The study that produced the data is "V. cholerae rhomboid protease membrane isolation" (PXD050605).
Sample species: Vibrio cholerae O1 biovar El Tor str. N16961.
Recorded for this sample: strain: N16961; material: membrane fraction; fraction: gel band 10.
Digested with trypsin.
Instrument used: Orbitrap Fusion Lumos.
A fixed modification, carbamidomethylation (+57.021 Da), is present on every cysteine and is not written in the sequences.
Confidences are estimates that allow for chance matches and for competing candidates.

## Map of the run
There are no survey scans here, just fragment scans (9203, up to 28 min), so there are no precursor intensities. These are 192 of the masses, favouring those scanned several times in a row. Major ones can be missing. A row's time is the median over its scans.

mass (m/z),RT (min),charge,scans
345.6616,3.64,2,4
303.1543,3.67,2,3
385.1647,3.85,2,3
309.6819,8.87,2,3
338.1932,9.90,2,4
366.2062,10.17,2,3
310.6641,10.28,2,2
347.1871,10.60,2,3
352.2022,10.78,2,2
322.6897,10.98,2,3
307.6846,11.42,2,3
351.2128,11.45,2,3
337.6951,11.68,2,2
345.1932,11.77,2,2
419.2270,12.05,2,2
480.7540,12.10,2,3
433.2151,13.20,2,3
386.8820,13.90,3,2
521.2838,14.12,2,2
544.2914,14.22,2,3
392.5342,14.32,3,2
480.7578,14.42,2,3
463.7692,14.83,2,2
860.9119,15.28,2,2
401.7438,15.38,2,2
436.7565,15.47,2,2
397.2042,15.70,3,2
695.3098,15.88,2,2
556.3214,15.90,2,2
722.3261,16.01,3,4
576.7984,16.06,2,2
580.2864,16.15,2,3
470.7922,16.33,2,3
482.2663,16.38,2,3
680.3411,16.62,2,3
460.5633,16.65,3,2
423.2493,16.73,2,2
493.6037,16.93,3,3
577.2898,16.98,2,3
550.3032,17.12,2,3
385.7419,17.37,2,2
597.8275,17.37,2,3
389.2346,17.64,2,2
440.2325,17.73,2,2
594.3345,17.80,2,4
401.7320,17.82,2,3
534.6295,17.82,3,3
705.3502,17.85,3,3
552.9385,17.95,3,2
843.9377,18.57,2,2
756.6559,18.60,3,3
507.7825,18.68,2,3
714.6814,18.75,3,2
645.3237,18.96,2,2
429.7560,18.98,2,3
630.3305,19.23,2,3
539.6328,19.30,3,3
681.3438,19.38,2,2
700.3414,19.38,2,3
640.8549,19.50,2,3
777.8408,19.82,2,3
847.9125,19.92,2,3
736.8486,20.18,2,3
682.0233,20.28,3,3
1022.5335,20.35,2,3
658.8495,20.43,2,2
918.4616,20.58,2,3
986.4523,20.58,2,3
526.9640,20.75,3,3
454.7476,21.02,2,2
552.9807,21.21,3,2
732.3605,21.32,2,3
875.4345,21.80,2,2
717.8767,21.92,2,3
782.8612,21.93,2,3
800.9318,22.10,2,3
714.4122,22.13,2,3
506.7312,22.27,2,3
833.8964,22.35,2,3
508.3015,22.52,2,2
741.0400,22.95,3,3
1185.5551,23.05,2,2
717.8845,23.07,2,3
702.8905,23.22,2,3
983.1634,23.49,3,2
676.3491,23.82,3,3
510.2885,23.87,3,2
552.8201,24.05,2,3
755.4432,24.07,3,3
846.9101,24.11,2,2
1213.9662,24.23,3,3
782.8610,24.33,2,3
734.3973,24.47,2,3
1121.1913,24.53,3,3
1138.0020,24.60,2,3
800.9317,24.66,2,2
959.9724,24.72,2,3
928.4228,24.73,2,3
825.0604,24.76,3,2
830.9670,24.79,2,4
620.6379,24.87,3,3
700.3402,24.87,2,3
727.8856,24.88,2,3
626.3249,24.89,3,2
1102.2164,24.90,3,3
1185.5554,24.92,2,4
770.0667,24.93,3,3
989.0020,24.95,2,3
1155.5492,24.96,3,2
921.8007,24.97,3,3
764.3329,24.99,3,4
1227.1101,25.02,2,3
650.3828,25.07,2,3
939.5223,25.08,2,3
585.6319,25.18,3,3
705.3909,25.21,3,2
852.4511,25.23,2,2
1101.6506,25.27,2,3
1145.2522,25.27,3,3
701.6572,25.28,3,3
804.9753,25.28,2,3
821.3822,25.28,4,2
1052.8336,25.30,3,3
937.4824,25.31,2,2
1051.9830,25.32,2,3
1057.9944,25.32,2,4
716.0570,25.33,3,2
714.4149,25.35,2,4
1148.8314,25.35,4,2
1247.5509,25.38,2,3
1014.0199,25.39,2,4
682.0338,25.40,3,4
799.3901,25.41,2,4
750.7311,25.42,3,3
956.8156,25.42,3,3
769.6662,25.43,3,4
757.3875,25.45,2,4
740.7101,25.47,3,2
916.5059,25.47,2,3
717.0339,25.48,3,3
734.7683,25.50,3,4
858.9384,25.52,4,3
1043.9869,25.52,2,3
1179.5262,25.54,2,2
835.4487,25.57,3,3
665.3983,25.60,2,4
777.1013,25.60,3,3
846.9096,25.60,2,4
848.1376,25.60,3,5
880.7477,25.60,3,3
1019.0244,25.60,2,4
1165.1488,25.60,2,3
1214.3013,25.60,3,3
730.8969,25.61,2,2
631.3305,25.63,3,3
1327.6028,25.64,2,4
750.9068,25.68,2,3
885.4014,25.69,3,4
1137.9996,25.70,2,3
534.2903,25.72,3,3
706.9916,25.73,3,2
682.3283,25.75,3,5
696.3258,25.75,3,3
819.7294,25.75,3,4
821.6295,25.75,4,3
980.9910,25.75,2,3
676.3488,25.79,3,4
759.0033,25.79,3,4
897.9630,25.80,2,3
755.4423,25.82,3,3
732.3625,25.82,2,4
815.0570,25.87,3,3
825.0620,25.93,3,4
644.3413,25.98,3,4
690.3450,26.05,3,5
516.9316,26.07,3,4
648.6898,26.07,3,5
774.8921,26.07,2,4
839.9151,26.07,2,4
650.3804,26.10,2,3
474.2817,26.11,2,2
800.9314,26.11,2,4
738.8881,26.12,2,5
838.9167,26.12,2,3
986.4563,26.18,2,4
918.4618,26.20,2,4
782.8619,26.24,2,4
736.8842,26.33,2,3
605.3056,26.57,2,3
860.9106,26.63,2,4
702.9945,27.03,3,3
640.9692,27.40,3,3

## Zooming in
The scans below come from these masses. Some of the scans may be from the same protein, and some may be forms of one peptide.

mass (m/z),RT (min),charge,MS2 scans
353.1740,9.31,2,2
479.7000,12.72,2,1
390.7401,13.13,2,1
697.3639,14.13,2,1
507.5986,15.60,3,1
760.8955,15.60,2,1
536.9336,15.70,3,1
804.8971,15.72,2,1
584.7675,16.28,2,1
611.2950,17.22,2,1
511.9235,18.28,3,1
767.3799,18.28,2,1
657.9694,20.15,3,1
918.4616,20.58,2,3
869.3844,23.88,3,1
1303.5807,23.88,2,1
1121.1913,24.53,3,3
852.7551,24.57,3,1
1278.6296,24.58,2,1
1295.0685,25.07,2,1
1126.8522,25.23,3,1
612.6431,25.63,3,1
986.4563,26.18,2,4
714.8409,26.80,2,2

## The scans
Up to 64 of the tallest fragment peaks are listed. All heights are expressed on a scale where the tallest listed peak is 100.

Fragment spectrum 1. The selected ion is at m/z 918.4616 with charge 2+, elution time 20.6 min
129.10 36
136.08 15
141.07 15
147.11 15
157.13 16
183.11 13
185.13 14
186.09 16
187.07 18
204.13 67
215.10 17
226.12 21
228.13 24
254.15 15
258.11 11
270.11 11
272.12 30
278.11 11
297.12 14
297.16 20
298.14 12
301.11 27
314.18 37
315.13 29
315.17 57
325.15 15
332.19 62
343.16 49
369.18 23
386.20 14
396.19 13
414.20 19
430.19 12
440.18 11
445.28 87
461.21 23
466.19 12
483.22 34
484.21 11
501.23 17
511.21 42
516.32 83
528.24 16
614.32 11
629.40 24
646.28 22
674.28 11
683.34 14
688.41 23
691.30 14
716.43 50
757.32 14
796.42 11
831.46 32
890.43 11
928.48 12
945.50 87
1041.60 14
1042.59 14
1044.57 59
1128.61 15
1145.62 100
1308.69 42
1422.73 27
Ion assignments: [(1145.62, "y11"), (945.50, "y9"), (445.28, "y4"), (516.32, "y5"), (204.13, "y2"), (332.19, "y3"), (1044.57, "y10"), (315.17, "y3-NH3"), (716.43, "y7"), (343.16, "b4"), (511.21, "b6-NH3"), (1308.69, "y12"), (314.18, "y3-H2O"), (129.10, "y1-H2O"), (831.46, "y8"), (272.12, "internal GVD"), (301.11, "internal DAN"), (1422.73, "y13"), (228.13, "b3"), (629.40, "y6"), (414.20, "b5"), (187.07, "internal DA"), (215.10, "internal VD"), (186.09, "internal AN"), (157.13, "internal LA-CO"), (528.24, "b6"), (325.15, "b4-H2O"), (147.11, "y1"), (136.08, "imm(Y)"), (386.20, "a5"), (185.13, "internal LA"), (691.30, "b7"), (396.19, "b5-H2O"), (430.19, "internal TVND"), (928.48, "y9-NH3"), (278.11, "internal NY"), (674.28, "b7-NH3")]
Candidates: {"AGVDANYTVNDSLALQGK": 0.99}
Source protein: Porin, putative (VC_1854, Q9KQZ3)

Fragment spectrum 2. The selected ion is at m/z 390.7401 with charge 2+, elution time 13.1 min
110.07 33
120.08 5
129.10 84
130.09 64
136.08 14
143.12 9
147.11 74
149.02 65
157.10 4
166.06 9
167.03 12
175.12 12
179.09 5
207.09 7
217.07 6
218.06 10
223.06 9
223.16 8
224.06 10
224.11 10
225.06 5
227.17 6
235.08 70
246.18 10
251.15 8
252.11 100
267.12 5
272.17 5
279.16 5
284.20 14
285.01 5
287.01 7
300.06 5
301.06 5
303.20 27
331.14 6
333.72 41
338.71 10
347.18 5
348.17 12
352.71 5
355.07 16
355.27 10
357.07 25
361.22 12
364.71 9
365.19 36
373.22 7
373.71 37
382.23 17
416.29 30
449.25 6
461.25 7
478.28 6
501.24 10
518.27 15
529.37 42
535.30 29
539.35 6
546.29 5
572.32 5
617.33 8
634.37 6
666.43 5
Ion assignments: [(252.11, "b2"), (129.10, "y1-H2O"), (147.11, "y1"), (235.08, "b2-NH3"), (130.09, "y1-NH3"), (529.37, "y5"), (333.72, "y6 2+"), (365.19, "b3"), (110.07, "imm(H)"), (416.29, "y4"), (535.30, "b5"), (303.20, "y3"), (382.23, "p-NH3 2+"), (518.27, "b5-NH3"), (284.20, "internal ILG"), (348.17, "b3-NH3"), (224.11, "a2"), (246.18, "y2"), (251.15, "internal HI"), (223.16, "internal HI-CO"), (461.25, "b4-NH3"), (227.17, "internal IL"), (478.28, "b4"), (634.37, "b6"), (347.18, "b3-H2O"), (666.43, "y6"), (157.10, "internal GV")]
Candidates: {"NHILGVK": 0.99}
Source protein: Porin, putative (VC_1854, Q9KQZ3)

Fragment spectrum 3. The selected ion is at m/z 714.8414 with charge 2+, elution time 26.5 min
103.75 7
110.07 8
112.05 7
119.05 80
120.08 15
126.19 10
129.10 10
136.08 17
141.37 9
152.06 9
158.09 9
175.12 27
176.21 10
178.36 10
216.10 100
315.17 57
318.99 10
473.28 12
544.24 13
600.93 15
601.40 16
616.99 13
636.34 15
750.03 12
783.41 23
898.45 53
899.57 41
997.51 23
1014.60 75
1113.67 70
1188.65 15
Ion assignments: [(898.45, "y7"), (175.12, "y1"), (997.51, "y8"), (783.41, "y6"), (136.08, "imm(Y)"), (636.34, "y5"), (120.08, "imm(F)"), (473.28, "y4"), (158.09, "y1-NH3")]
Candidates: {"SDAGTVDFYGQLR": 0.99}
Source protein: Porin, putative (VC_1854, Q9KQZ3)
Likely co-fragmented peptide: TNVVDGQLTIIVR (2+, m/z 714.42): b2 216.10, b3 315.17, y5 601.40, y8 899.57, y9 1014.60

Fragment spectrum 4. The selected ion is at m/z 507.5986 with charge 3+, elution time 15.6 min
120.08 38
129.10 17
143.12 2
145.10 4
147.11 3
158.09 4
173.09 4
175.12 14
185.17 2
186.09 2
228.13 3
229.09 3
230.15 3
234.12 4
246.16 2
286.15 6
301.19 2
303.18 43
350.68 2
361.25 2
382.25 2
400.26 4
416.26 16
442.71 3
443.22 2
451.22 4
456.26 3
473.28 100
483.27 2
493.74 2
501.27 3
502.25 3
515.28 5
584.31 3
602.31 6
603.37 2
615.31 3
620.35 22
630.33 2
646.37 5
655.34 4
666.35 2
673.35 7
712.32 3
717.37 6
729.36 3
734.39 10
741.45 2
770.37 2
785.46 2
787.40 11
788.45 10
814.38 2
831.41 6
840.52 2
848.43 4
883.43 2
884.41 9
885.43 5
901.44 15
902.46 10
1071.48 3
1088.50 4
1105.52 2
Ion assignments: [(473.28, "y5"), (303.18, "y3"), (120.08, "imm(F)"), (620.35, "y6"), (416.26, "y4"), (901.44, "b9"), (175.12, "y1"), (787.40, "b8"), (734.39, "y7"), (884.41, "b9-NH3"), (673.35, "b7"), (831.41, "y8-NH3"), (602.31, "b6"), (717.37, "y7-NH3"), (286.15, "y3-NH3"), (515.28, "b5"), (173.09, "b2"), (400.26, "b4"), (145.10, "a2"), (158.09, "y1-NH3"), (1088.50, "b11-NH3"), (451.22, "b9 2+"), (655.34, "b7-H2O"), (848.43, "y8"), (456.26, "y5-NH3"), (228.13, "internal GIG"), (584.31, "b6-H2O"), (442.71, "b9-NH3 2+"), (229.09, "internal NN"), (230.15, "internal TK"), (770.37, "b8-NH3"), (246.16, "y2"), (666.35, "y13-NH3 2+"), (301.19, "b3"), (186.09, "internal AN"), (382.25, "b4-H2O"), (883.43, "b9-H2O"), (1105.52, "b11")]
Candidates: {"ATKVDSANNFGIGAR": 0.99}
Source protein: Porin, putative (VC_1854, Q9KQZ3)

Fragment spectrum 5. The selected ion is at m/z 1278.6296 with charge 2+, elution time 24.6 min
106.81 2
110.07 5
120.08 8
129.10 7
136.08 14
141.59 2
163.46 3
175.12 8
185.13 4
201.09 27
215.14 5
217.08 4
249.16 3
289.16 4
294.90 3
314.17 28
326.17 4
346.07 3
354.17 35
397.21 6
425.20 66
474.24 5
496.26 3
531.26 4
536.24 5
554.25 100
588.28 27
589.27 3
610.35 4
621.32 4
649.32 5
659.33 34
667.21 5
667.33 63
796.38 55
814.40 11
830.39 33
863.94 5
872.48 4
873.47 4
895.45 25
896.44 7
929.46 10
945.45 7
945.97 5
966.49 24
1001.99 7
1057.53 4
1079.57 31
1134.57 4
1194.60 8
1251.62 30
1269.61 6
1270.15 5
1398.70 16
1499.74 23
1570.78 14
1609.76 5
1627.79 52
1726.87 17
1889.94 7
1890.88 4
Ion assignments: [(554.25, "b5"), (425.20, "b4"), (667.33, "b6"), (796.38, "y8"), (1627.79, "y17"), (354.17, "b3"), (659.33, "y7"), (830.39, "b7"), (1079.57, "y11"), (1251.62, "y13"), (314.17, "internal ELA"), (588.28, "y6"), (201.09, "internal AE"), (895.45, "y9"), (966.49, "y10"), (1499.74, "y15"), (1726.87, "y18"), (1398.70, "y14"), (136.08, "imm(Y)"), (1570.78, "y16"), (814.40, "y17 2+"), (929.46, "b8"), (120.08, "imm(F)"), (175.12, "y1"), (1194.60, "y12"), (1001.99, "y20 2+"), (1889.94, "y19"), (945.45, "y19 2+"), (1269.61, "p-H2O 2+"), (397.21, "a4"), (649.32, "b6-H2O"), (863.94, "y18 2+"), (1609.76, "y17-H2O"), (110.07, "imm(H)"), (536.24, "b5-H2O"), (474.24, "y4"), (531.26, "y5"), (1057.53, "b10"), (185.13, "internal LA"), (326.17, "a3"), (289.16, "y2"), (1134.57, "b23 2+")]
Candidates: {"[-17.0265]-QELAELYVGATFGDLAVHAGGGQNR": 0.99}
Source protein: Porin, putative (VC_1854, Q9KQZ3)

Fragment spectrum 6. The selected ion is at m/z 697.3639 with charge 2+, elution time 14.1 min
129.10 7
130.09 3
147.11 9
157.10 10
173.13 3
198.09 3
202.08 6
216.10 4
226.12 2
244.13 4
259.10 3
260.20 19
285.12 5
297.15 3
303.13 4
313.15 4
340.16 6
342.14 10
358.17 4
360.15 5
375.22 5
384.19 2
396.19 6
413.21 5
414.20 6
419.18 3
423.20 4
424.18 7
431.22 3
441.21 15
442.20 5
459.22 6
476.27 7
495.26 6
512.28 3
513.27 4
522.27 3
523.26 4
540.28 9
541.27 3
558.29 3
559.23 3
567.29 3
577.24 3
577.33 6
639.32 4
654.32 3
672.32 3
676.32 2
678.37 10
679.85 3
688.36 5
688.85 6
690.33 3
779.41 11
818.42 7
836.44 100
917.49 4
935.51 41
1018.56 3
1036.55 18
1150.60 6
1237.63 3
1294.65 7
Ion assignments: [(836.44, "y8"), (935.51, "y9"), (260.20, "y2"), (1036.55, "y10"), (441.21, "b5-H2O"), (779.41, "y7"), (678.37, "y6"), (157.10, "b2"), (147.11, "y1"), (540.28, "b6-H2O"), (818.42, "y8-H2O"), (1294.65, "y13"), (476.27, "y4"), (129.10, "a2"), (202.08, "internal SN"), (340.16, "b4-H2O"), (1150.60, "y11"), (459.22, "b5"), (688.85, "p-NH3 2+"), (360.15, "internal GSNT"), (375.22, "y3"), (442.20, "b5-NH3"), (285.12, "internal SNT-H2O"), (688.36, "p-H2O 2+"), (244.13, "b3"), (216.10, "internal NT"), (358.17, "b4"), (303.13, "internal SNT"), (639.32, "y13-NH3 2+"), (917.49, "y9-H2O"), (130.09, "y1-NH3"), (259.10, "internal GSN"), (1237.63, "y12"), (198.09, "internal NT-H2O"), (431.22, "a5"), (558.29, "b6"), (419.18, "internal TTTD"), (567.29, "y11-NH3 2+"), (226.12, "b3-H2O")]
Candidates: {"VGSNTVGTTTTDIK": 0.99}
Source protein: Porin, putative (VC_1854, Q9KQZ3)

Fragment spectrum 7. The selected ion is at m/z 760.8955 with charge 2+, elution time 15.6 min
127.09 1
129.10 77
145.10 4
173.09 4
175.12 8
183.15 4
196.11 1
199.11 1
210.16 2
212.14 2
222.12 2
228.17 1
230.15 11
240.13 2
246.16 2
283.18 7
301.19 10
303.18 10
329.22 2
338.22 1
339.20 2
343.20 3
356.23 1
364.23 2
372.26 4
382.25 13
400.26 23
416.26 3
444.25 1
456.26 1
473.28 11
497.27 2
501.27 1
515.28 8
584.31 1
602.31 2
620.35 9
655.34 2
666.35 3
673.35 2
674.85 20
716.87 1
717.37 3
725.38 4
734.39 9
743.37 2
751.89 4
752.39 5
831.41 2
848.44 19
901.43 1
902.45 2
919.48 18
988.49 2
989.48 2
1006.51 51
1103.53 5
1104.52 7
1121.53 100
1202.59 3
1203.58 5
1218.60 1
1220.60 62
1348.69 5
Same neutral mass as scan 4, in a different charge state and at about the same time. The peaks in common include scan 4's y1, y2, y3, y4, y5, y6, y7 and y8.
Ion assignments: [(1121.53, "y11"), (1220.60, "y12"), (1006.51, "y10"), (400.26, "b4"), (674.85, "y13 2+"), (848.44, "y8"), (919.48, "y9"), (382.25, "b4-H2O"), (473.28, "y5"), (230.15, "internal TK"), (303.18, "y3"), (301.19, "b3"), (620.35, "y6"), (734.39, "y7"), (175.12, "y1"), (515.28, "b5"), (1104.52, "y11-NH3"), (283.18, "b3-H2O"), (1348.69, "y13"), (752.39, "p-NH3 2+"), (1103.53, "y11-H2O"), (1203.58, "y12-NH3"), (725.38, "y14 2+"), (145.10, "a2"), (173.09, "b2"), (372.26, "a4"), (751.89, "p-H2O 2+"), (1202.59, "y12-H2O"), (666.35, "y13-NH3 2+"), (343.20, "internal KVD"), (717.37, "y7-NH3"), (416.26, "y4"), (989.48, "y10-NH3"), (212.14, "internal TK-H2O"), (831.41, "y8-NH3"), (988.49, "y10-H2O"), (602.31, "b6"), (497.27, "b5-H2O"), (902.45, "y9-NH3"), (655.34, "b7-H2O"), (246.16, "y2"), (329.22, "internal TKV"), (673.35, "b7"), (901.43, "b9"), (228.17, "internal KV"), (716.87, "y14-NH3 2+"), (444.25, "internal TKVD"), (584.31, "b6-H2O"), (456.26, "y5-NH3"), (1218.60, "b12")]
Candidates: {"ATKVDSANNFGIGAR": 0.99}
Source protein: Porin, putative (VC_1854, Q9KQZ3)

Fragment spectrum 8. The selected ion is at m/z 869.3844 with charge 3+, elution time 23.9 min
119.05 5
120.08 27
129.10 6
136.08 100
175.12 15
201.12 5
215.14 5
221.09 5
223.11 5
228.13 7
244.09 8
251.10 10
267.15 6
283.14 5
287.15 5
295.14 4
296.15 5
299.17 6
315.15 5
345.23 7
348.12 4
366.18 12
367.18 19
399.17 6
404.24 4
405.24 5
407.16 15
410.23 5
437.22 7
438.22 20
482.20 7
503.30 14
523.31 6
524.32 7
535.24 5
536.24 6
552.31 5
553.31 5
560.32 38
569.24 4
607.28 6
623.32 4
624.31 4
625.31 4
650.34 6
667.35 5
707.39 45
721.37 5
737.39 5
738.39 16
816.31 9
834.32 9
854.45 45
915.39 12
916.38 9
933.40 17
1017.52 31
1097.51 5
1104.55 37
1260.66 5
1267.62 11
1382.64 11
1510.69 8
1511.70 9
Ion assignments: [(136.08, "imm(Y)"), (854.45, "y8"), (707.39, "y7"), (560.32, "y6"), (1104.55, "y10"), (1017.52, "y9"), (120.08, "imm(F)"), (933.40, "b8"), (175.12, "y1"), (407.16, "internal YGAD"), (503.30, "y5"), (915.39, "b8-H2O"), (1382.64, "y12"), (1267.62, "y11"), (251.10, "internal YS"), (916.38, "b8-NH3"), (1511.70, "y14 isotope"), (244.09, "internal GAD"), (1510.69, "y14"), (345.23, "y3"), (267.15, "internal FF-CO"), (399.17, "b3-NH3"), (315.15, "b2"), (223.11, "internal YS-CO"), (287.15, "a2"), (221.09, "internal YG"), (295.14, "internal FF"), (625.31, "y11-H2O 2+")]
Candidates: {"QWTTSDDVYGADYSYFFGGTGLR": 0.99}
Source protein: Porin, putative (VC_1854, Q9KQZ3)

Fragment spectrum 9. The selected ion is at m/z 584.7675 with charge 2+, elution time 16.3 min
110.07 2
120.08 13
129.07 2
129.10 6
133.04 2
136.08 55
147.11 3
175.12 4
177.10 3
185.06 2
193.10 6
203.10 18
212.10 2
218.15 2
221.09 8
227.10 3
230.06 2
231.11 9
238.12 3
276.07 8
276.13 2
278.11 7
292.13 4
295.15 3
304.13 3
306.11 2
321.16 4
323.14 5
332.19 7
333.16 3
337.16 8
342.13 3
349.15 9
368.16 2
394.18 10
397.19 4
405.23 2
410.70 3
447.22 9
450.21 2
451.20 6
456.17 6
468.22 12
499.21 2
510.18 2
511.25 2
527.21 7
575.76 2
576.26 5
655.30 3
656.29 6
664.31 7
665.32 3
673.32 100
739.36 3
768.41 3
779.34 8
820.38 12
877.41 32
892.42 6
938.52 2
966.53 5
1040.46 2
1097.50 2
Ion assignments: [(673.32, "y6"), (136.08, "imm(Y)"), (877.41, "y8"), (120.08, "imm(F)"), (820.38, "y7"), (349.15, "b4"), (447.22, "y4"), (337.16, "y6 2+"), (221.09, "internal GY"), (527.21, "internal PEDNA"), (332.19, "y3"), (278.11, "internal GYG"), (656.29, "y6-NH3"), (129.10, "y1-H2O"), (193.10, "internal GY-CO"), (456.17, "internal PEDN"), (576.26, "y5"), (292.13, "b3"), (321.16, "a4"), (655.30, "y6-H2O"), (342.13, "internal PED"), (410.70, "y7 2+"), (147.11, "y1"), (227.10, "internal PE"), (575.76, "p-H2O 2+"), (1097.50, "y10"), (1040.46, "y9"), (218.15, "y2"), (368.16, "internal YGF"), (129.07, "b2")]
Candidates: {"AGYGFPEDNAK": 0.99}
Source protein: Porin, putative (VC_1854, Q9KQZ3)

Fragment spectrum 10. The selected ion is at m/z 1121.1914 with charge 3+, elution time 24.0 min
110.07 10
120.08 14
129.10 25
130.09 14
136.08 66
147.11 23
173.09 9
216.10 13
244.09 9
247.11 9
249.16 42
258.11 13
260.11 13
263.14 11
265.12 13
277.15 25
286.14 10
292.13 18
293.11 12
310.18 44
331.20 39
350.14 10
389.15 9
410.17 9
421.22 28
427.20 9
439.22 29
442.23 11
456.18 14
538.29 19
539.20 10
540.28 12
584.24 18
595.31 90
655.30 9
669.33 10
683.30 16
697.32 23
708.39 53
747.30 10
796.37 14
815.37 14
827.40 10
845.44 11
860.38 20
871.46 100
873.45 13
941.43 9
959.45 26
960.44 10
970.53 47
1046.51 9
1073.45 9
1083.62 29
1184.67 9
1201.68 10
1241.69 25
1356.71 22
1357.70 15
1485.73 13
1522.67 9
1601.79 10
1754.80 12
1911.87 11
Ion assignments: [(871.46, "y7"), (595.31, "y5"), (136.08, "imm(Y)"), (708.39, "y6"), (970.53, "y8"), (310.18, "y2"), (249.16, "a2"), (439.22, "y3"), (1083.62, "y9"), (959.45, "b8"), (277.15, "b2"), (129.10, "y1-H2O"), (1241.69, "y11"), (697.32, "b6"), (147.11, "y1"), (1356.71, "y12"), (860.38, "b7"), (538.29, "y4"), (292.13, "internal YAG"), (130.09, "y1-NH3"), (456.18, "internal YEY"), (265.12, "internal YE-CO"), (216.10, "internal NT"), (260.11, "internal MQ"), (258.11, "internal QE"), (1485.73, "y13"), (293.11, "internal YE"), (263.14, "internal YV"), (286.14, "internal GVE"), (827.40, "y15-H2O 2+"), (350.14, "internal GYE"), (941.43, "b8-H2O"), (1184.67, "y10"), (244.09, "internal GAD"), (389.15, "internal MQE")]
Candidates: {"LYAGYEYVMQEANTGADEDGTLVYLGVEYK": 0.99}
Source protein: Porin, putative (VC_1854, Q9KQZ3)

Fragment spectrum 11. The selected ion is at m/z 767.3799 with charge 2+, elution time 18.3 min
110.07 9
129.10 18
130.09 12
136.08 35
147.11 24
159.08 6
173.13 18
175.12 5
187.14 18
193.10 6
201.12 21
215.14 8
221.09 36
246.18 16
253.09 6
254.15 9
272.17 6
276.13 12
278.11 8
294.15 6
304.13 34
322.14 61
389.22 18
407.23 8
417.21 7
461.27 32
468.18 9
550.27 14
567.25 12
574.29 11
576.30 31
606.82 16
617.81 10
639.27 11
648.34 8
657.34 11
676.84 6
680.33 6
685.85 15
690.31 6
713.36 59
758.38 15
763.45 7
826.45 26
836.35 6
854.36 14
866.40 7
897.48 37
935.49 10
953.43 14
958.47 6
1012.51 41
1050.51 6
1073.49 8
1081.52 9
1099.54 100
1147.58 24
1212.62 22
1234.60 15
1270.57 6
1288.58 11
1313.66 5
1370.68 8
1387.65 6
Ion assignments: [(1099.54, "y10"), (322.14, "b3"), (713.36, "y6"), (1012.51, "y9"), (897.48, "y8"), (221.09, "b2"), (136.08, "imm(Y)"), (304.13, "b3-H2O"), (461.27, "y4"), (576.30, "y5"), (826.45, "y7"), (147.11, "y1"), (1212.62, "y11"), (201.12, "internal LS"), (187.14, "internal TL-CO"), (129.10, "y1-H2O"), (173.13, "internal LS-CO"), (246.18, "y2"), (606.82, "y11 2+"), (685.85, "y13 2+"), (758.38, "p-H2O 2+"), (550.27, "y10 2+"), (130.09, "y1-NH3"), (657.34, "y12 2+"), (1288.58, "b12"), (1081.52, "y10-H2O"), (110.07, "imm(H)"), (468.18, "internal HDSQ"), (648.34, "y12-H2O 2+"), (1073.49, "b10"), (1370.68, "y13"), (215.14, "internal TL"), (417.21, "b4-H2O"), (690.31, "b7-H2O"), (159.08, "internal GT"), (193.10, "a2"), (676.84, "y13-H2O 2+"), (253.09, "internal HD"), (294.15, "a3"), (958.47, "b9"), (1270.57, "b12-H2O"), (1387.65, "b13")]
Candidates: {"YGTLSDALHDSQVK": 0.99}
Source protein: Porin, putative (VC_1854, Q9KQZ3)

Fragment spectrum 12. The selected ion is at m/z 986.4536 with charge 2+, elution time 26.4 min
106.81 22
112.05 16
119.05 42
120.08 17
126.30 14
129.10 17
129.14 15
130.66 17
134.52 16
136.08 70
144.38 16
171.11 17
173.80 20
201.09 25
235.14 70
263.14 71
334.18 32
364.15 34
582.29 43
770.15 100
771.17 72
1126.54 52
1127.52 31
Ion assignments: [(263.14, "b2"), (235.14, "a2"), (136.08, "imm(Y)"), (1126.54, "y11"), (582.29, "y5"), (364.15, "internal YAE"), (334.18, "b3"), (201.09, "internal AE"), (171.11, "internal LG"), (129.10, "y1-H2O")]
Candidates: {"VYAEYGYGDGTTLGYTNK": 0.60}
Source protein: Porin, putative (VC_1854, Q9KQZ3), if the peptide is right

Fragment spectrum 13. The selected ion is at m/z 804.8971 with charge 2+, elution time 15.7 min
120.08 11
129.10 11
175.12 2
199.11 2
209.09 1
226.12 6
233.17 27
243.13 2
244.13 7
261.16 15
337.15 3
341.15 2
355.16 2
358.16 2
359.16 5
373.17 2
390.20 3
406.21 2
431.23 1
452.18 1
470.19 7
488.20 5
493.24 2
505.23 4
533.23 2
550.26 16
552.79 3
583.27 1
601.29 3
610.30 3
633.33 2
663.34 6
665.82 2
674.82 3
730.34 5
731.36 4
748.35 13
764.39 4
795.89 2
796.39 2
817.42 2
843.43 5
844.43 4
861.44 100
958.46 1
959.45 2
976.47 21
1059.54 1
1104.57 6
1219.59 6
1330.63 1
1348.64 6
Ion assignments: [(861.44, "y9"), (233.17, "a2"), (976.47, "y10"), (550.26, "y6"), (261.16, "b2"), (748.35, "b6"), (120.08, "imm(F)"), (244.13, "internal DK"), (1219.59, "y12"), (1348.64, "y13"), (1104.57, "y11"), (663.34, "y7"), (488.20, "internal EDKD"), (843.43, "y9-H2O"), (730.34, "b6-H2O"), (359.16, "internal DKD"), (764.39, "y8"), (505.23, "b4"), (390.20, "b3"), (674.82, "y13 2+"), (552.79, "y11 2+"), (610.30, "y12 2+"), (355.16, "internal EDK-H2O"), (175.12, "y1"), (665.82, "b13-NH3 2+"), (493.24, "y5"), (373.17, "internal EDK"), (358.16, "internal LED"), (406.21, "y4"), (633.33, "b5"), (796.39, "p-H2O 2+ isotope"), (199.11, "internal PT"), (795.89, "p-H2O 2+"), (959.45, "y10-NH3"), (243.13, "internal LE"), (533.23, "y6-NH3"), (431.23, "y9 2+"), (958.46, "y10-H2O"), (1330.63, "b13-NH3"), (1059.54, "b9")]
Candidates: {"FLEDKDPTIGSGSSR": 0.99}
Source protein: Porin, putative (VC_1854, Q9KQZ3)

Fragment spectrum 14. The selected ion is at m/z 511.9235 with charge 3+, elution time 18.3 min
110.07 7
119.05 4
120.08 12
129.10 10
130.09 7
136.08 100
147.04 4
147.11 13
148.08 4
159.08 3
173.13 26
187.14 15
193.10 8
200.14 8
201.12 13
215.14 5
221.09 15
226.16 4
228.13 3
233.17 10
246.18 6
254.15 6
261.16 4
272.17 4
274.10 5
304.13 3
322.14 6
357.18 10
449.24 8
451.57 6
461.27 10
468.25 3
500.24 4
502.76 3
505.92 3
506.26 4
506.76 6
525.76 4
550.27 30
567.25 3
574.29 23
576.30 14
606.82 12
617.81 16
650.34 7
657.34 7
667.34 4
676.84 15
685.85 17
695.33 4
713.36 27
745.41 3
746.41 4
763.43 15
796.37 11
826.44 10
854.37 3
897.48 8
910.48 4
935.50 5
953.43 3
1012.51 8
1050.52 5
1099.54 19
The same neutral mass as scan 11, at another charge and at about the same time. The peaks in common include scan 11's y7, y8, y9, y10, y10 2+, y11 2+, y12 2+ and y13 2+.
Ion assignments: [(136.08, "imm(Y)"), (550.27, "y10 2+"), (713.36, "y6"), (173.13, "internal LS-CO"), (1099.54, "y10"), (685.85, "y13 2+"), (221.09, "b2"), (187.14, "internal TL-CO"), (676.84, "y13-H2O 2+"), (576.30, "y5"), (201.12, "internal LS"), (147.11, "y1"), (606.82, "y11 2+"), (461.27, "y4"), (357.18, "y6 2+"), (826.44, "y7"), (129.10, "y1-H2O"), (200.14, "internal QV-CO"), (1012.51, "y9"), (193.10, "a2"), (897.48, "y8"), (449.24, "y8 2+"), (657.34, "y12 2+"), (110.07, "imm(H)"), (130.09, "y1-NH3"), (246.18, "y2"), (506.76, "y9 2+"), (322.14, "b3"), (274.10, "internal SDA"), (215.14, "internal TL"), (506.26, "p-H2O 3+ isotope"), (304.13, "b3-H2O"), (159.08, "internal GT"), (228.13, "internal QV"), (505.92, "p-H2O 3+")]
Candidates: {"YGTLSDALHDSQVK": 0.99}
Source protein: Porin, putative (VC_1854, Q9KQZ3)

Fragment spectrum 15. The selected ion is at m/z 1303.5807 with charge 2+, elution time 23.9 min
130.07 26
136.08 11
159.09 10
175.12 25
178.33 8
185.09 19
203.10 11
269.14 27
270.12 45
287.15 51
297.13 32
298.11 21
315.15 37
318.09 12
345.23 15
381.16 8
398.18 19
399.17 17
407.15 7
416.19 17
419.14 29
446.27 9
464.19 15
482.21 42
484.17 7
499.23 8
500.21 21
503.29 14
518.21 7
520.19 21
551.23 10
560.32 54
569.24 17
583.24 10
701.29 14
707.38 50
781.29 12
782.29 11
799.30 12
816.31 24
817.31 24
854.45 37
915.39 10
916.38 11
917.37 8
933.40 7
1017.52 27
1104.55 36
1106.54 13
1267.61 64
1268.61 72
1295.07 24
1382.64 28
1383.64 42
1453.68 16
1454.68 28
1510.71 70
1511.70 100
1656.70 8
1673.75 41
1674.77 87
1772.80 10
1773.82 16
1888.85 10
Same neutral mass as scan 8, at another charge and at about the same time. Recurring here: that scan's y6, y7, y8, y9, y10, y11, y12 and y14.
Ion assignments: [(1511.70, "y14 isotope"), (1268.61, "y11 isotope"), (1510.71, "y14"), (1267.61, "y11"), (560.32, "y6"), (287.15, "a2"), (707.38, "y7"), (1383.64, "y12 isotope"), (1673.75, "y15"), (315.15, "b2"), (854.45, "y8"), (1104.55, "y10"), (297.13, "b2-H2O"), (419.14, "internal TSDD"), (1382.64, "y12"), (1017.52, "y9"), (175.12, "y1"), (1295.07, "p-NH3 2+"), (817.31, "b7-NH3"), (816.31, "b7-H2O"), (500.21, "b4-NH3"), (185.09, "internal TT-H2O"), (398.18, "b3-H2O"), (416.19, "b3"), (399.17, "b3-NH3"), (1453.68, "y13"), (345.23, "y3"), (503.29, "y5"), (701.29, "b6-H2O"), (318.09, "internal SDD"), (916.38, "b8-NH3"), (136.08, "imm(Y)"), (203.10, "internal TT"), (159.09, "imm(W)"), (915.39, "b8-H2O"), (446.27, "y4"), (499.23, "b4-H2O"), (933.40, "b8"), (407.15, "internal YGAD")]
Candidates: {"QWTTSDDVYGADYSYFFGGTGLR": 0.99}
Source protein: Porin, putative (VC_1854, Q9KQZ3)

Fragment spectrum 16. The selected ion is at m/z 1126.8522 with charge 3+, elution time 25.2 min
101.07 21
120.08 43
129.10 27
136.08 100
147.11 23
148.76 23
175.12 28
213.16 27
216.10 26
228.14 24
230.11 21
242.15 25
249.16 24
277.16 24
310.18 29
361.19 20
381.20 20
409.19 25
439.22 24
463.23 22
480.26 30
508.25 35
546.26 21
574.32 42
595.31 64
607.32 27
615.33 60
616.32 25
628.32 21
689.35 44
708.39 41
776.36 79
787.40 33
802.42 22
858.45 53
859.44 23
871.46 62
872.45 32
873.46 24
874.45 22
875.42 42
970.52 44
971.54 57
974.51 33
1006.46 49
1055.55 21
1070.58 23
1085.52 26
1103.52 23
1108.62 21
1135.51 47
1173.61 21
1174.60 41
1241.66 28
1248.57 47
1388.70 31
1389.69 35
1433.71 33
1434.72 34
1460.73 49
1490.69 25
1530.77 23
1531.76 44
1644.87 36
Ion assignments: [(136.08, "imm(Y)"), (595.31, "y5"), (871.46, "y7"), (970.52, "y8"), (708.39, "y6"), (310.18, "y2"), (129.10, "y1-H2O"), (439.22, "y3"), (277.16, "b2"), (249.16, "a2"), (147.11, "y1"), (230.11, "internal TGA"), (101.07, "imm(Q)")]
Candidates: {"LYAGYEYVM[+15.9949]QEANTGADEDGTLVYLGVEYK isolated at M+1": 0.85}
Source protein: Porin, putative (VC_1854, Q9KQZ3)

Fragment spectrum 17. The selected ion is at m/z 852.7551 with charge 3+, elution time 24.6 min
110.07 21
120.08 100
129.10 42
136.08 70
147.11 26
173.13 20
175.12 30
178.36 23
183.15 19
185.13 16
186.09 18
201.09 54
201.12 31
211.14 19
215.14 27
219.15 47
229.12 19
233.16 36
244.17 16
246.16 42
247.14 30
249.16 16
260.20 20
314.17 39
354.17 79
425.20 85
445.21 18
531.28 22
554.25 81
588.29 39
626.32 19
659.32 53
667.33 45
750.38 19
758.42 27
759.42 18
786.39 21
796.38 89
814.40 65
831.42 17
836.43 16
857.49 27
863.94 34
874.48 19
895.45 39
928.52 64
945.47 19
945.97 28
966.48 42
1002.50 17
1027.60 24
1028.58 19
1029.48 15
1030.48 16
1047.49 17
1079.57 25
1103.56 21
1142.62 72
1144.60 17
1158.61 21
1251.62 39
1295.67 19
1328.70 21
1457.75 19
Same neutral mass as scan 5, in a different charge state and at about the same time. The peaks in common include that scan's y8, y9, y10, y11, y13, y17 2+, y18 2+ and y19 2+.
Ion assignments: [(120.08, "imm(F)"), (796.38, "y8"), (425.20, "b4"), (554.25, "b5"), (354.17, "b3"), (136.08, "imm(Y)"), (814.40, "y17 2+"), (201.09, "internal AE"), (659.32, "y7"), (667.33, "b6"), (966.48, "y10"), (314.17, "internal ELA"), (895.45, "y9"), (588.29, "y6"), (1251.62, "y13"), (863.94, "y18 2+"), (201.12, "internal DL-CO"), (175.12, "y1"), (945.97, "y19 2+ isotope"), (1079.57, "y11"), (110.07, "imm(H)"), (1158.61, "y23 2+"), (626.32, "y13 2+"), (945.47, "y19 2+"), (750.38, "y15 2+"), (229.12, "internal DL"), (186.09, "internal GQ"), (185.13, "internal LA")]
Candidates: {"[-17.0265]-QELAELYVGATFGDLAVHAGGGQNR": 0.99}
Source protein: Porin, putative (VC_1854, Q9KQZ3)

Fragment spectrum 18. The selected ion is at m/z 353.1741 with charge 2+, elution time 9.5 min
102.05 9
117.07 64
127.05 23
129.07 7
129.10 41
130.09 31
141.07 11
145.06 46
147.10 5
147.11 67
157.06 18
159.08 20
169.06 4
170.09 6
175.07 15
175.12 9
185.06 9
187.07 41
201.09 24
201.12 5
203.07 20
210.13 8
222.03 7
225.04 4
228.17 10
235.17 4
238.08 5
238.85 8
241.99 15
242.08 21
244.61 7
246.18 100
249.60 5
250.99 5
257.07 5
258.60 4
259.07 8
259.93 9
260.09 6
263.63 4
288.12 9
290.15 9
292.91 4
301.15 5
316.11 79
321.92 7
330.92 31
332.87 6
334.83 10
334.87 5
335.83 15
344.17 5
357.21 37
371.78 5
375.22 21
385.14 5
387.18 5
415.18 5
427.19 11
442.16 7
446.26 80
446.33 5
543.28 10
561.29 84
Ion assignments: [(246.18, "y2"), (561.29, "y5"), (446.26, "y4"), (316.11, "internal DAE"), (147.11, "y1"), (117.07, "a2"), (145.06, "b2"), (129.10, "y1-H2O"), (187.07, "internal DA"), (357.21, "y3-H2O"), (130.09, "y1-NH3"), (201.09, "internal AE"), (127.05, "b2-H2O"), (242.08, "b3-H2O"), (375.22, "y3"), (159.08, "internal DA-CO"), (203.07, "internal SD"), (175.07, "internal SD-CO"), (543.28, "y5-H2O"), (228.17, "y2-H2O"), (102.05, "imm(E)"), (185.06, "internal SD-H2O"), (442.16, "b5-H2O"), (260.09, "b3"), (344.17, "p-H2O 2+"), (415.18, "internal DAEV")]
Candidates: {"GSDAEVK": 0.99}
Source protein: Porin, putative (VC_1854, Q9KQZ3)

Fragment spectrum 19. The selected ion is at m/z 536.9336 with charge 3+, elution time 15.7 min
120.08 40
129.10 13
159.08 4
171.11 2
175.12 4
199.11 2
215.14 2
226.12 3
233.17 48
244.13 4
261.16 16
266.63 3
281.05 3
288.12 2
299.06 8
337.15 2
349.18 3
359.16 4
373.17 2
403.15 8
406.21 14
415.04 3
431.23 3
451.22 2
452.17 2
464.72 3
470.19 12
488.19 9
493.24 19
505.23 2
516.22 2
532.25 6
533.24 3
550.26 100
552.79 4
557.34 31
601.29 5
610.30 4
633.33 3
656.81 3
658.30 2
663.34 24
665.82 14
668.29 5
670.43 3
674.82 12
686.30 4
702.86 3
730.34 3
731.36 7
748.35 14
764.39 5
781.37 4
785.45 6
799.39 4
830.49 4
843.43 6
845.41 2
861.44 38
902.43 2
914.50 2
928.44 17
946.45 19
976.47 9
Same neutral mass as scan 13, at another charge and at about the same time. Shared peaks include that scan's y7, y8, y9, y9 2+, y10, y11 2+, y12 2+ and y13 2+.
Ion assignments: [(550.26, "y6"), (233.17, "a2"), (120.08, "imm(F)"), (861.44, "y9"), (663.34, "y7"), (493.24, "y5"), (946.45, "b8"), (928.44, "b8-H2O"), (261.16, "b2"), (748.35, "b6"), (406.21, "y4"), (665.82, "b13-NH3 2+"), (674.82, "y13 2+"), (976.47, "y10"), (731.36, "y14 2+"), (532.25, "y6-H2O"), (843.43, "y9-H2O"), (764.39, "y8"), (552.79, "y11 2+"), (175.12, "y1"), (244.13, "internal DK"), (610.30, "y12 2+"), (359.16, "internal DKD"), (533.24, "y6-NH3"), (730.34, "b6-H2O"), (431.23, "y9 2+"), (464.72, "b8-H2O 2+"), (633.33, "b5"), (266.63, "y6-H2O 2+"), (349.18, "y3"), (505.23, "b4"), (171.11, "internal IG"), (845.41, "b7"), (199.11, "internal PT"), (373.17, "internal EDK"), (215.14, "internal TI")]
Candidates: {"FLEDKDPTIGSGSSR": 0.99}
Source protein: Porin, putative (VC_1854, Q9KQZ3)

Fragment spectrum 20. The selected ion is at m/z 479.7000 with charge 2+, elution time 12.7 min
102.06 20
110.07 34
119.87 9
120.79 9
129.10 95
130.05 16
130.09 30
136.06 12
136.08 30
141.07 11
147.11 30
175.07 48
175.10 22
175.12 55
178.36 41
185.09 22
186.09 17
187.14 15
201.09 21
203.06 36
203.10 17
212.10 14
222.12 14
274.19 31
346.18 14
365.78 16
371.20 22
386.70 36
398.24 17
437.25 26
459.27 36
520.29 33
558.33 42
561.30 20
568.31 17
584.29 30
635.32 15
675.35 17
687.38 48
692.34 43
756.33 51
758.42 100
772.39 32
Ion assignments: [(175.12, "y1"), (756.33, "y6"), (175.07, "a2"), (692.34, "y6-CH4SO"), (203.06, "b2"), (520.29, "y4-CH4SO"), (274.19, "y2"), (136.08, "imm(Y)"), (584.29, "y4"), (437.25, "y3")]
Candidates: {"DSGDM[+15.9949]YVR": 0.99}
Source protein: Porin, putative (VC_1854, Q9KQZ3)

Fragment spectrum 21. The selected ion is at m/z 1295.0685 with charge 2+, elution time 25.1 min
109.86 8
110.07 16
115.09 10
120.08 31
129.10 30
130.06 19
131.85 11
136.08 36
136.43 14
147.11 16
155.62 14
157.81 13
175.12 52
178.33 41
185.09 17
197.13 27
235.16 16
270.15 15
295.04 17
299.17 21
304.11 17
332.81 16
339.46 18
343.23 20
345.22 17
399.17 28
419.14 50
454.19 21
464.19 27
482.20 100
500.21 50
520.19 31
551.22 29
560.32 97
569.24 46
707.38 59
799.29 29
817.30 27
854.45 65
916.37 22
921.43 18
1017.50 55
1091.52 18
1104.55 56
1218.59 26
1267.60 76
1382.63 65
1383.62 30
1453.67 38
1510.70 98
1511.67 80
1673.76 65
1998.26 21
Compared with scan 8, the neutral mass is about 17.01 Da lighter. Recurring here: that scan's y6, y7, y8, y9, y10, y11, y12 and y14. Shifted by that mass: scan 8's b8 to 916.37.
Ion assignments: [(482.20, "b4-H2O"), (1510.70, "y14"), (560.32, "y6"), (1267.60, "y11"), (854.45, "y8"), (1382.63, "y12"), (1673.76, "y15"), (707.38, "y7"), (1104.55, "y10"), (1017.50, "y9"), (175.12, "y1"), (500.21, "b4"), (419.14, "internal TSDD"), (569.24, "b5-H2O"), (1453.67, "y13"), (136.08, "imm(Y)"), (120.08, "imm(F)"), (799.29, "b7-H2O"), (399.17, "b3"), (817.30, "b7"), (916.37, "b8"), (345.22, "y3"), (304.11, "internal TSD")]
Candidates: {"[-17.0265]-QWTTSDDVYGADYSYFFGGTGLR": 0.99}
Source protein: Porin, putative (VC_1854, Q9KQZ3)

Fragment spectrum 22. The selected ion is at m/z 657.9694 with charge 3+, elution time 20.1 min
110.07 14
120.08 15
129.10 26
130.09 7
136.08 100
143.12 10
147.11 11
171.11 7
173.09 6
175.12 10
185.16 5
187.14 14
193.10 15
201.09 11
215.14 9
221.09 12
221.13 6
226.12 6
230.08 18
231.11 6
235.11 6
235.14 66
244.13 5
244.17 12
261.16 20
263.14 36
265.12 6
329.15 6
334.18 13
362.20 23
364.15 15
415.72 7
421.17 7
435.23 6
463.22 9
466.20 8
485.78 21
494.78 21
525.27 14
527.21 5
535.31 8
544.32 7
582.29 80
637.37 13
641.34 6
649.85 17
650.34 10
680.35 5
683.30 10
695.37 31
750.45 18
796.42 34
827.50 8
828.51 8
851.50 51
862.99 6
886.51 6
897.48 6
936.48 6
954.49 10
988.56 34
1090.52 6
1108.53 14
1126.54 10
Ion assignments: [(136.08, "imm(Y)"), (582.29, "y5"), (235.14, "a2"), (263.14, "b2"), (796.42, "y7"), (695.37, "y6"), (129.10, "y1-H2O"), (362.20, "y3"), (261.16, "y2"), (364.15, "internal YAE"), (193.10, "internal YG-CO"), (525.27, "y4"), (187.14, "internal TL-CO"), (1108.53, "y11-H2O"), (334.18, "b3"), (221.09, "internal YG"), (147.11, "y1"), (201.09, "internal AE"), (1126.54, "y11"), (683.30, "b6"), (143.12, "internal LG-CO"), (954.49, "y9"), (463.22, "b4"), (215.14, "internal TL"), (421.17, "internal AEYG"), (171.11, "internal LG"), (130.09, "y1-NH3"), (173.09, "y3-NH3 2+"), (235.11, "internal YA"), (265.12, "internal YT"), (435.23, "a4"), (936.48, "y9-H2O"), (244.13, "y2-NH3")]
Candidates: {"VYAEYGYGDGTTLGYTNK": 0.99}
Source protein: Porin, putative (VC_1854, Q9KQZ3)
Likely co-fragmented peptide: NDVHTLTFTLR (2+, m/z 658.85): y1 175.12, b2 230.08, b3 329.15, b4 466.20, y5 637.37, y6 750.45, y7 851.50, y8 988.56

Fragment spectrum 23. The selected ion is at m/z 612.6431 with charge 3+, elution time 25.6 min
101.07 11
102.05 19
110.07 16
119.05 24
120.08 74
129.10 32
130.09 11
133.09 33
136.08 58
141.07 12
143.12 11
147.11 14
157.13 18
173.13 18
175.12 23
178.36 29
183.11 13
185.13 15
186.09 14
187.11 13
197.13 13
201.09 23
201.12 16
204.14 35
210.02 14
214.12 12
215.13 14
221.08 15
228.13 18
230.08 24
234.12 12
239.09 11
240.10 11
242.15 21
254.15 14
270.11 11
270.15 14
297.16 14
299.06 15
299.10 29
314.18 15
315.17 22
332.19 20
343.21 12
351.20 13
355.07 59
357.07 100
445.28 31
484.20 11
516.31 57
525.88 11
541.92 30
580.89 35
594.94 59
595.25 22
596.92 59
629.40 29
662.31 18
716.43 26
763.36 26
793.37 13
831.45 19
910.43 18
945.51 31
Same neutral mass as scan 1, in a different charge state, but 5 min later. Shared peaks include scan 1's y2, y3, y4, y5, y6, y7, y8 and y9.
Ion assignments: [(136.08, "imm(Y)"), (516.31, "y5"), (204.14, "y2"), (129.10, "y1-H2O"), (945.51, "y9"), (445.28, "y4"), (629.40, "y6"), (716.43, "y7"), (315.17, "y3-NH3"), (332.19, "y3"), (831.45, "y8"), (228.13, "b3"), (147.11, "y1"), (187.11, "y2-NH3"), (101.07, "a2"), (130.09, "y1-NH3")]
Candidates: {"AGVDANYTVNDSLALQGK": 0.99}
Source protein: Porin, putative (VC_1854, Q9KQZ3)

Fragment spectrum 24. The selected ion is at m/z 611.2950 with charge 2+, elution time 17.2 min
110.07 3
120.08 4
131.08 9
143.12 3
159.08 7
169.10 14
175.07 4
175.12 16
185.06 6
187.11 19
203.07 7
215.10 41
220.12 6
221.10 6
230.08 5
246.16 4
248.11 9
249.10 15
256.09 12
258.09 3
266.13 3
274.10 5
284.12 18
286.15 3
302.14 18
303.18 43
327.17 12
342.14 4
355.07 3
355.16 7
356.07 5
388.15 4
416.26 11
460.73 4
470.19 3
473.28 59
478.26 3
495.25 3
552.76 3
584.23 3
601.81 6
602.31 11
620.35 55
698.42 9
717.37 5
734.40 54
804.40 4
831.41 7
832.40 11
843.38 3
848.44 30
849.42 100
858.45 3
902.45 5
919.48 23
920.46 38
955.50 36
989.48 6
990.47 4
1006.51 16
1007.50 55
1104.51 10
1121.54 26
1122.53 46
Compared with scan 4, the neutral mass is about 299.20 Da lighter. The peaks in common include scan 4's y1, y2, y3, y4, y5, y6 and y7.
Ion assignments: [(849.42, "y8"), (473.28, "y5"), (1007.50, "y10"), (620.35, "y6"), (734.40, "y7"), (1122.53, "y11"), (303.18, "y3"), (215.10, "b2"), (920.46, "y9"), (187.11, "a2"), (302.14, "b3"), (284.12, "b3-H2O"), (175.12, "y1"), (256.09, "internal DSA-H2O"), (416.26, "y4"), (832.40, "y8-NH3"), (1104.51, "y11-H2O"), (131.08, "internal SA-CO"), (203.07, "internal DS"), (355.16, "b4-H2O"), (159.08, "internal SA"), (989.48, "y10-H2O"), (185.06, "internal DS-H2O"), (717.37, "y7-NH3"), (230.08, "internal N[+0.9840]N"), (274.10, "internal DSA"), (990.47, "y10-NH3"), (246.16, "y2"), (388.15, "internal SAN[+0.9840]N"), (175.07, "internal DS-CO"), (120.08, "imm(F)"), (460.73, "y9 2+"), (552.76, "y11-H2O 2+"), (495.25, "y10-H2O 2+"), (470.19, "b5-H2O"), (286.15, "y3-NH3"), (584.23, "b6-H2O")]
Candidates: {"VDSAN[+0.9840]NFGIGAR": 0.99}
Source protein: Porin, putative (VC_1854, Q9KQZ3)

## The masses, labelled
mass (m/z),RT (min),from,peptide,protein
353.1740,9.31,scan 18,GSDAEVK,"Porin, putative (Q9KQZ3)"
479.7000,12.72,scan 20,DSGDM[+15.9949]YVR,"Porin, putative (Q9KQZ3)"
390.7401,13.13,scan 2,NHILGVK,"Porin, putative (Q9KQZ3)"
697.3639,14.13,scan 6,VGSNTVGTTTTDIK,"Porin, putative (Q9KQZ3)"
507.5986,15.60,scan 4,ATKVDSANNFGIGAR,"Porin, putative (Q9KQZ3)"
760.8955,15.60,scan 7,ATKVDSANNFGIGAR,"Porin, putative (Q9KQZ3)"
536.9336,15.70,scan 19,FLEDKDPTIGSGSSR,"Porin, putative (Q9KQZ3)"
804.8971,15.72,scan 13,FLEDKDPTIGSGSSR,"Porin, putative (Q9KQZ3)"
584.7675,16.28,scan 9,AGYGFPEDNAK,"Porin, putative (Q9KQZ3)"
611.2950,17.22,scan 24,VDSAN[+0.9840]NFGIGAR,"Porin, putative (Q9KQZ3)"
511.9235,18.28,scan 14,YGTLSDALHDSQVK,"Porin, putative (Q9KQZ3)"
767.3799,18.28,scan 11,YGTLSDALHDSQVK,"Porin, putative (Q9KQZ3)"
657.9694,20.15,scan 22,VYAEYGYGDGTTLGYTNK,"Porin, putative (Q9KQZ3)"
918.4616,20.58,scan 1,AGVDANYTVNDSLALQGK,"Porin, putative (Q9KQZ3)"
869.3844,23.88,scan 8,QWTTSDDVYGADYSYFFGGTGLR,"Porin, putative (Q9KQZ3)"
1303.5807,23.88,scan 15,QWTTSDDVYGADYSYFFGGTGLR,"Porin, putative (Q9KQZ3)"
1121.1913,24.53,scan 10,LYAGYEYVMQEANTGADEDGTLVYLGVEYK,"Porin, putative (Q9KQZ3)"
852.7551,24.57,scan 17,[-17.0265]-QELAELYVGATFGDLAVHAGGGQNR,"Porin, putative (Q9KQZ3)"
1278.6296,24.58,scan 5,[-17.0265]-QELAELYVGATFGDLAVHAGGGQNR,"Porin, putative (Q9KQZ3)"
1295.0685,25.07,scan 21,[-17.0265]-QWTTSDDVYGADYSYFFGGTGLR,"Porin, putative (Q9KQZ3)"
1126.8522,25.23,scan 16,LYAGYEYVM[+15.9949]QEANTGADEDGTLVYLGVEYK isolated at M+1,"Porin, putative (Q9KQZ3)"
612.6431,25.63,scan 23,AGVDANYTVNDSLALQGK,"Porin, putative (Q9KQZ3)"
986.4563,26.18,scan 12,VYAEYGYGDGTTLGYTNK (uncertain),"Porin, putative (Q9KQZ3), if the peptide is right"
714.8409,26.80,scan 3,SDAGTVDFYGQLR,"Porin, putative (Q9KQZ3)"

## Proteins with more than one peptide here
- Scans 1, 2, 3, 4, 5, 6, 7, 8, 9, 10, 11, 13, 14, 15, 16, 17, 18, 19, 20, 21, 22, 23 and 24: 15 peptides of Porin, putative (VC_1854, Q9KQZ3). These scans cover residues 49-61, 66-98, 105-119, 130-166, 178-213, 219-232, 290-319 and 326-365 of its 368 residues. Scan 12 may belong here too.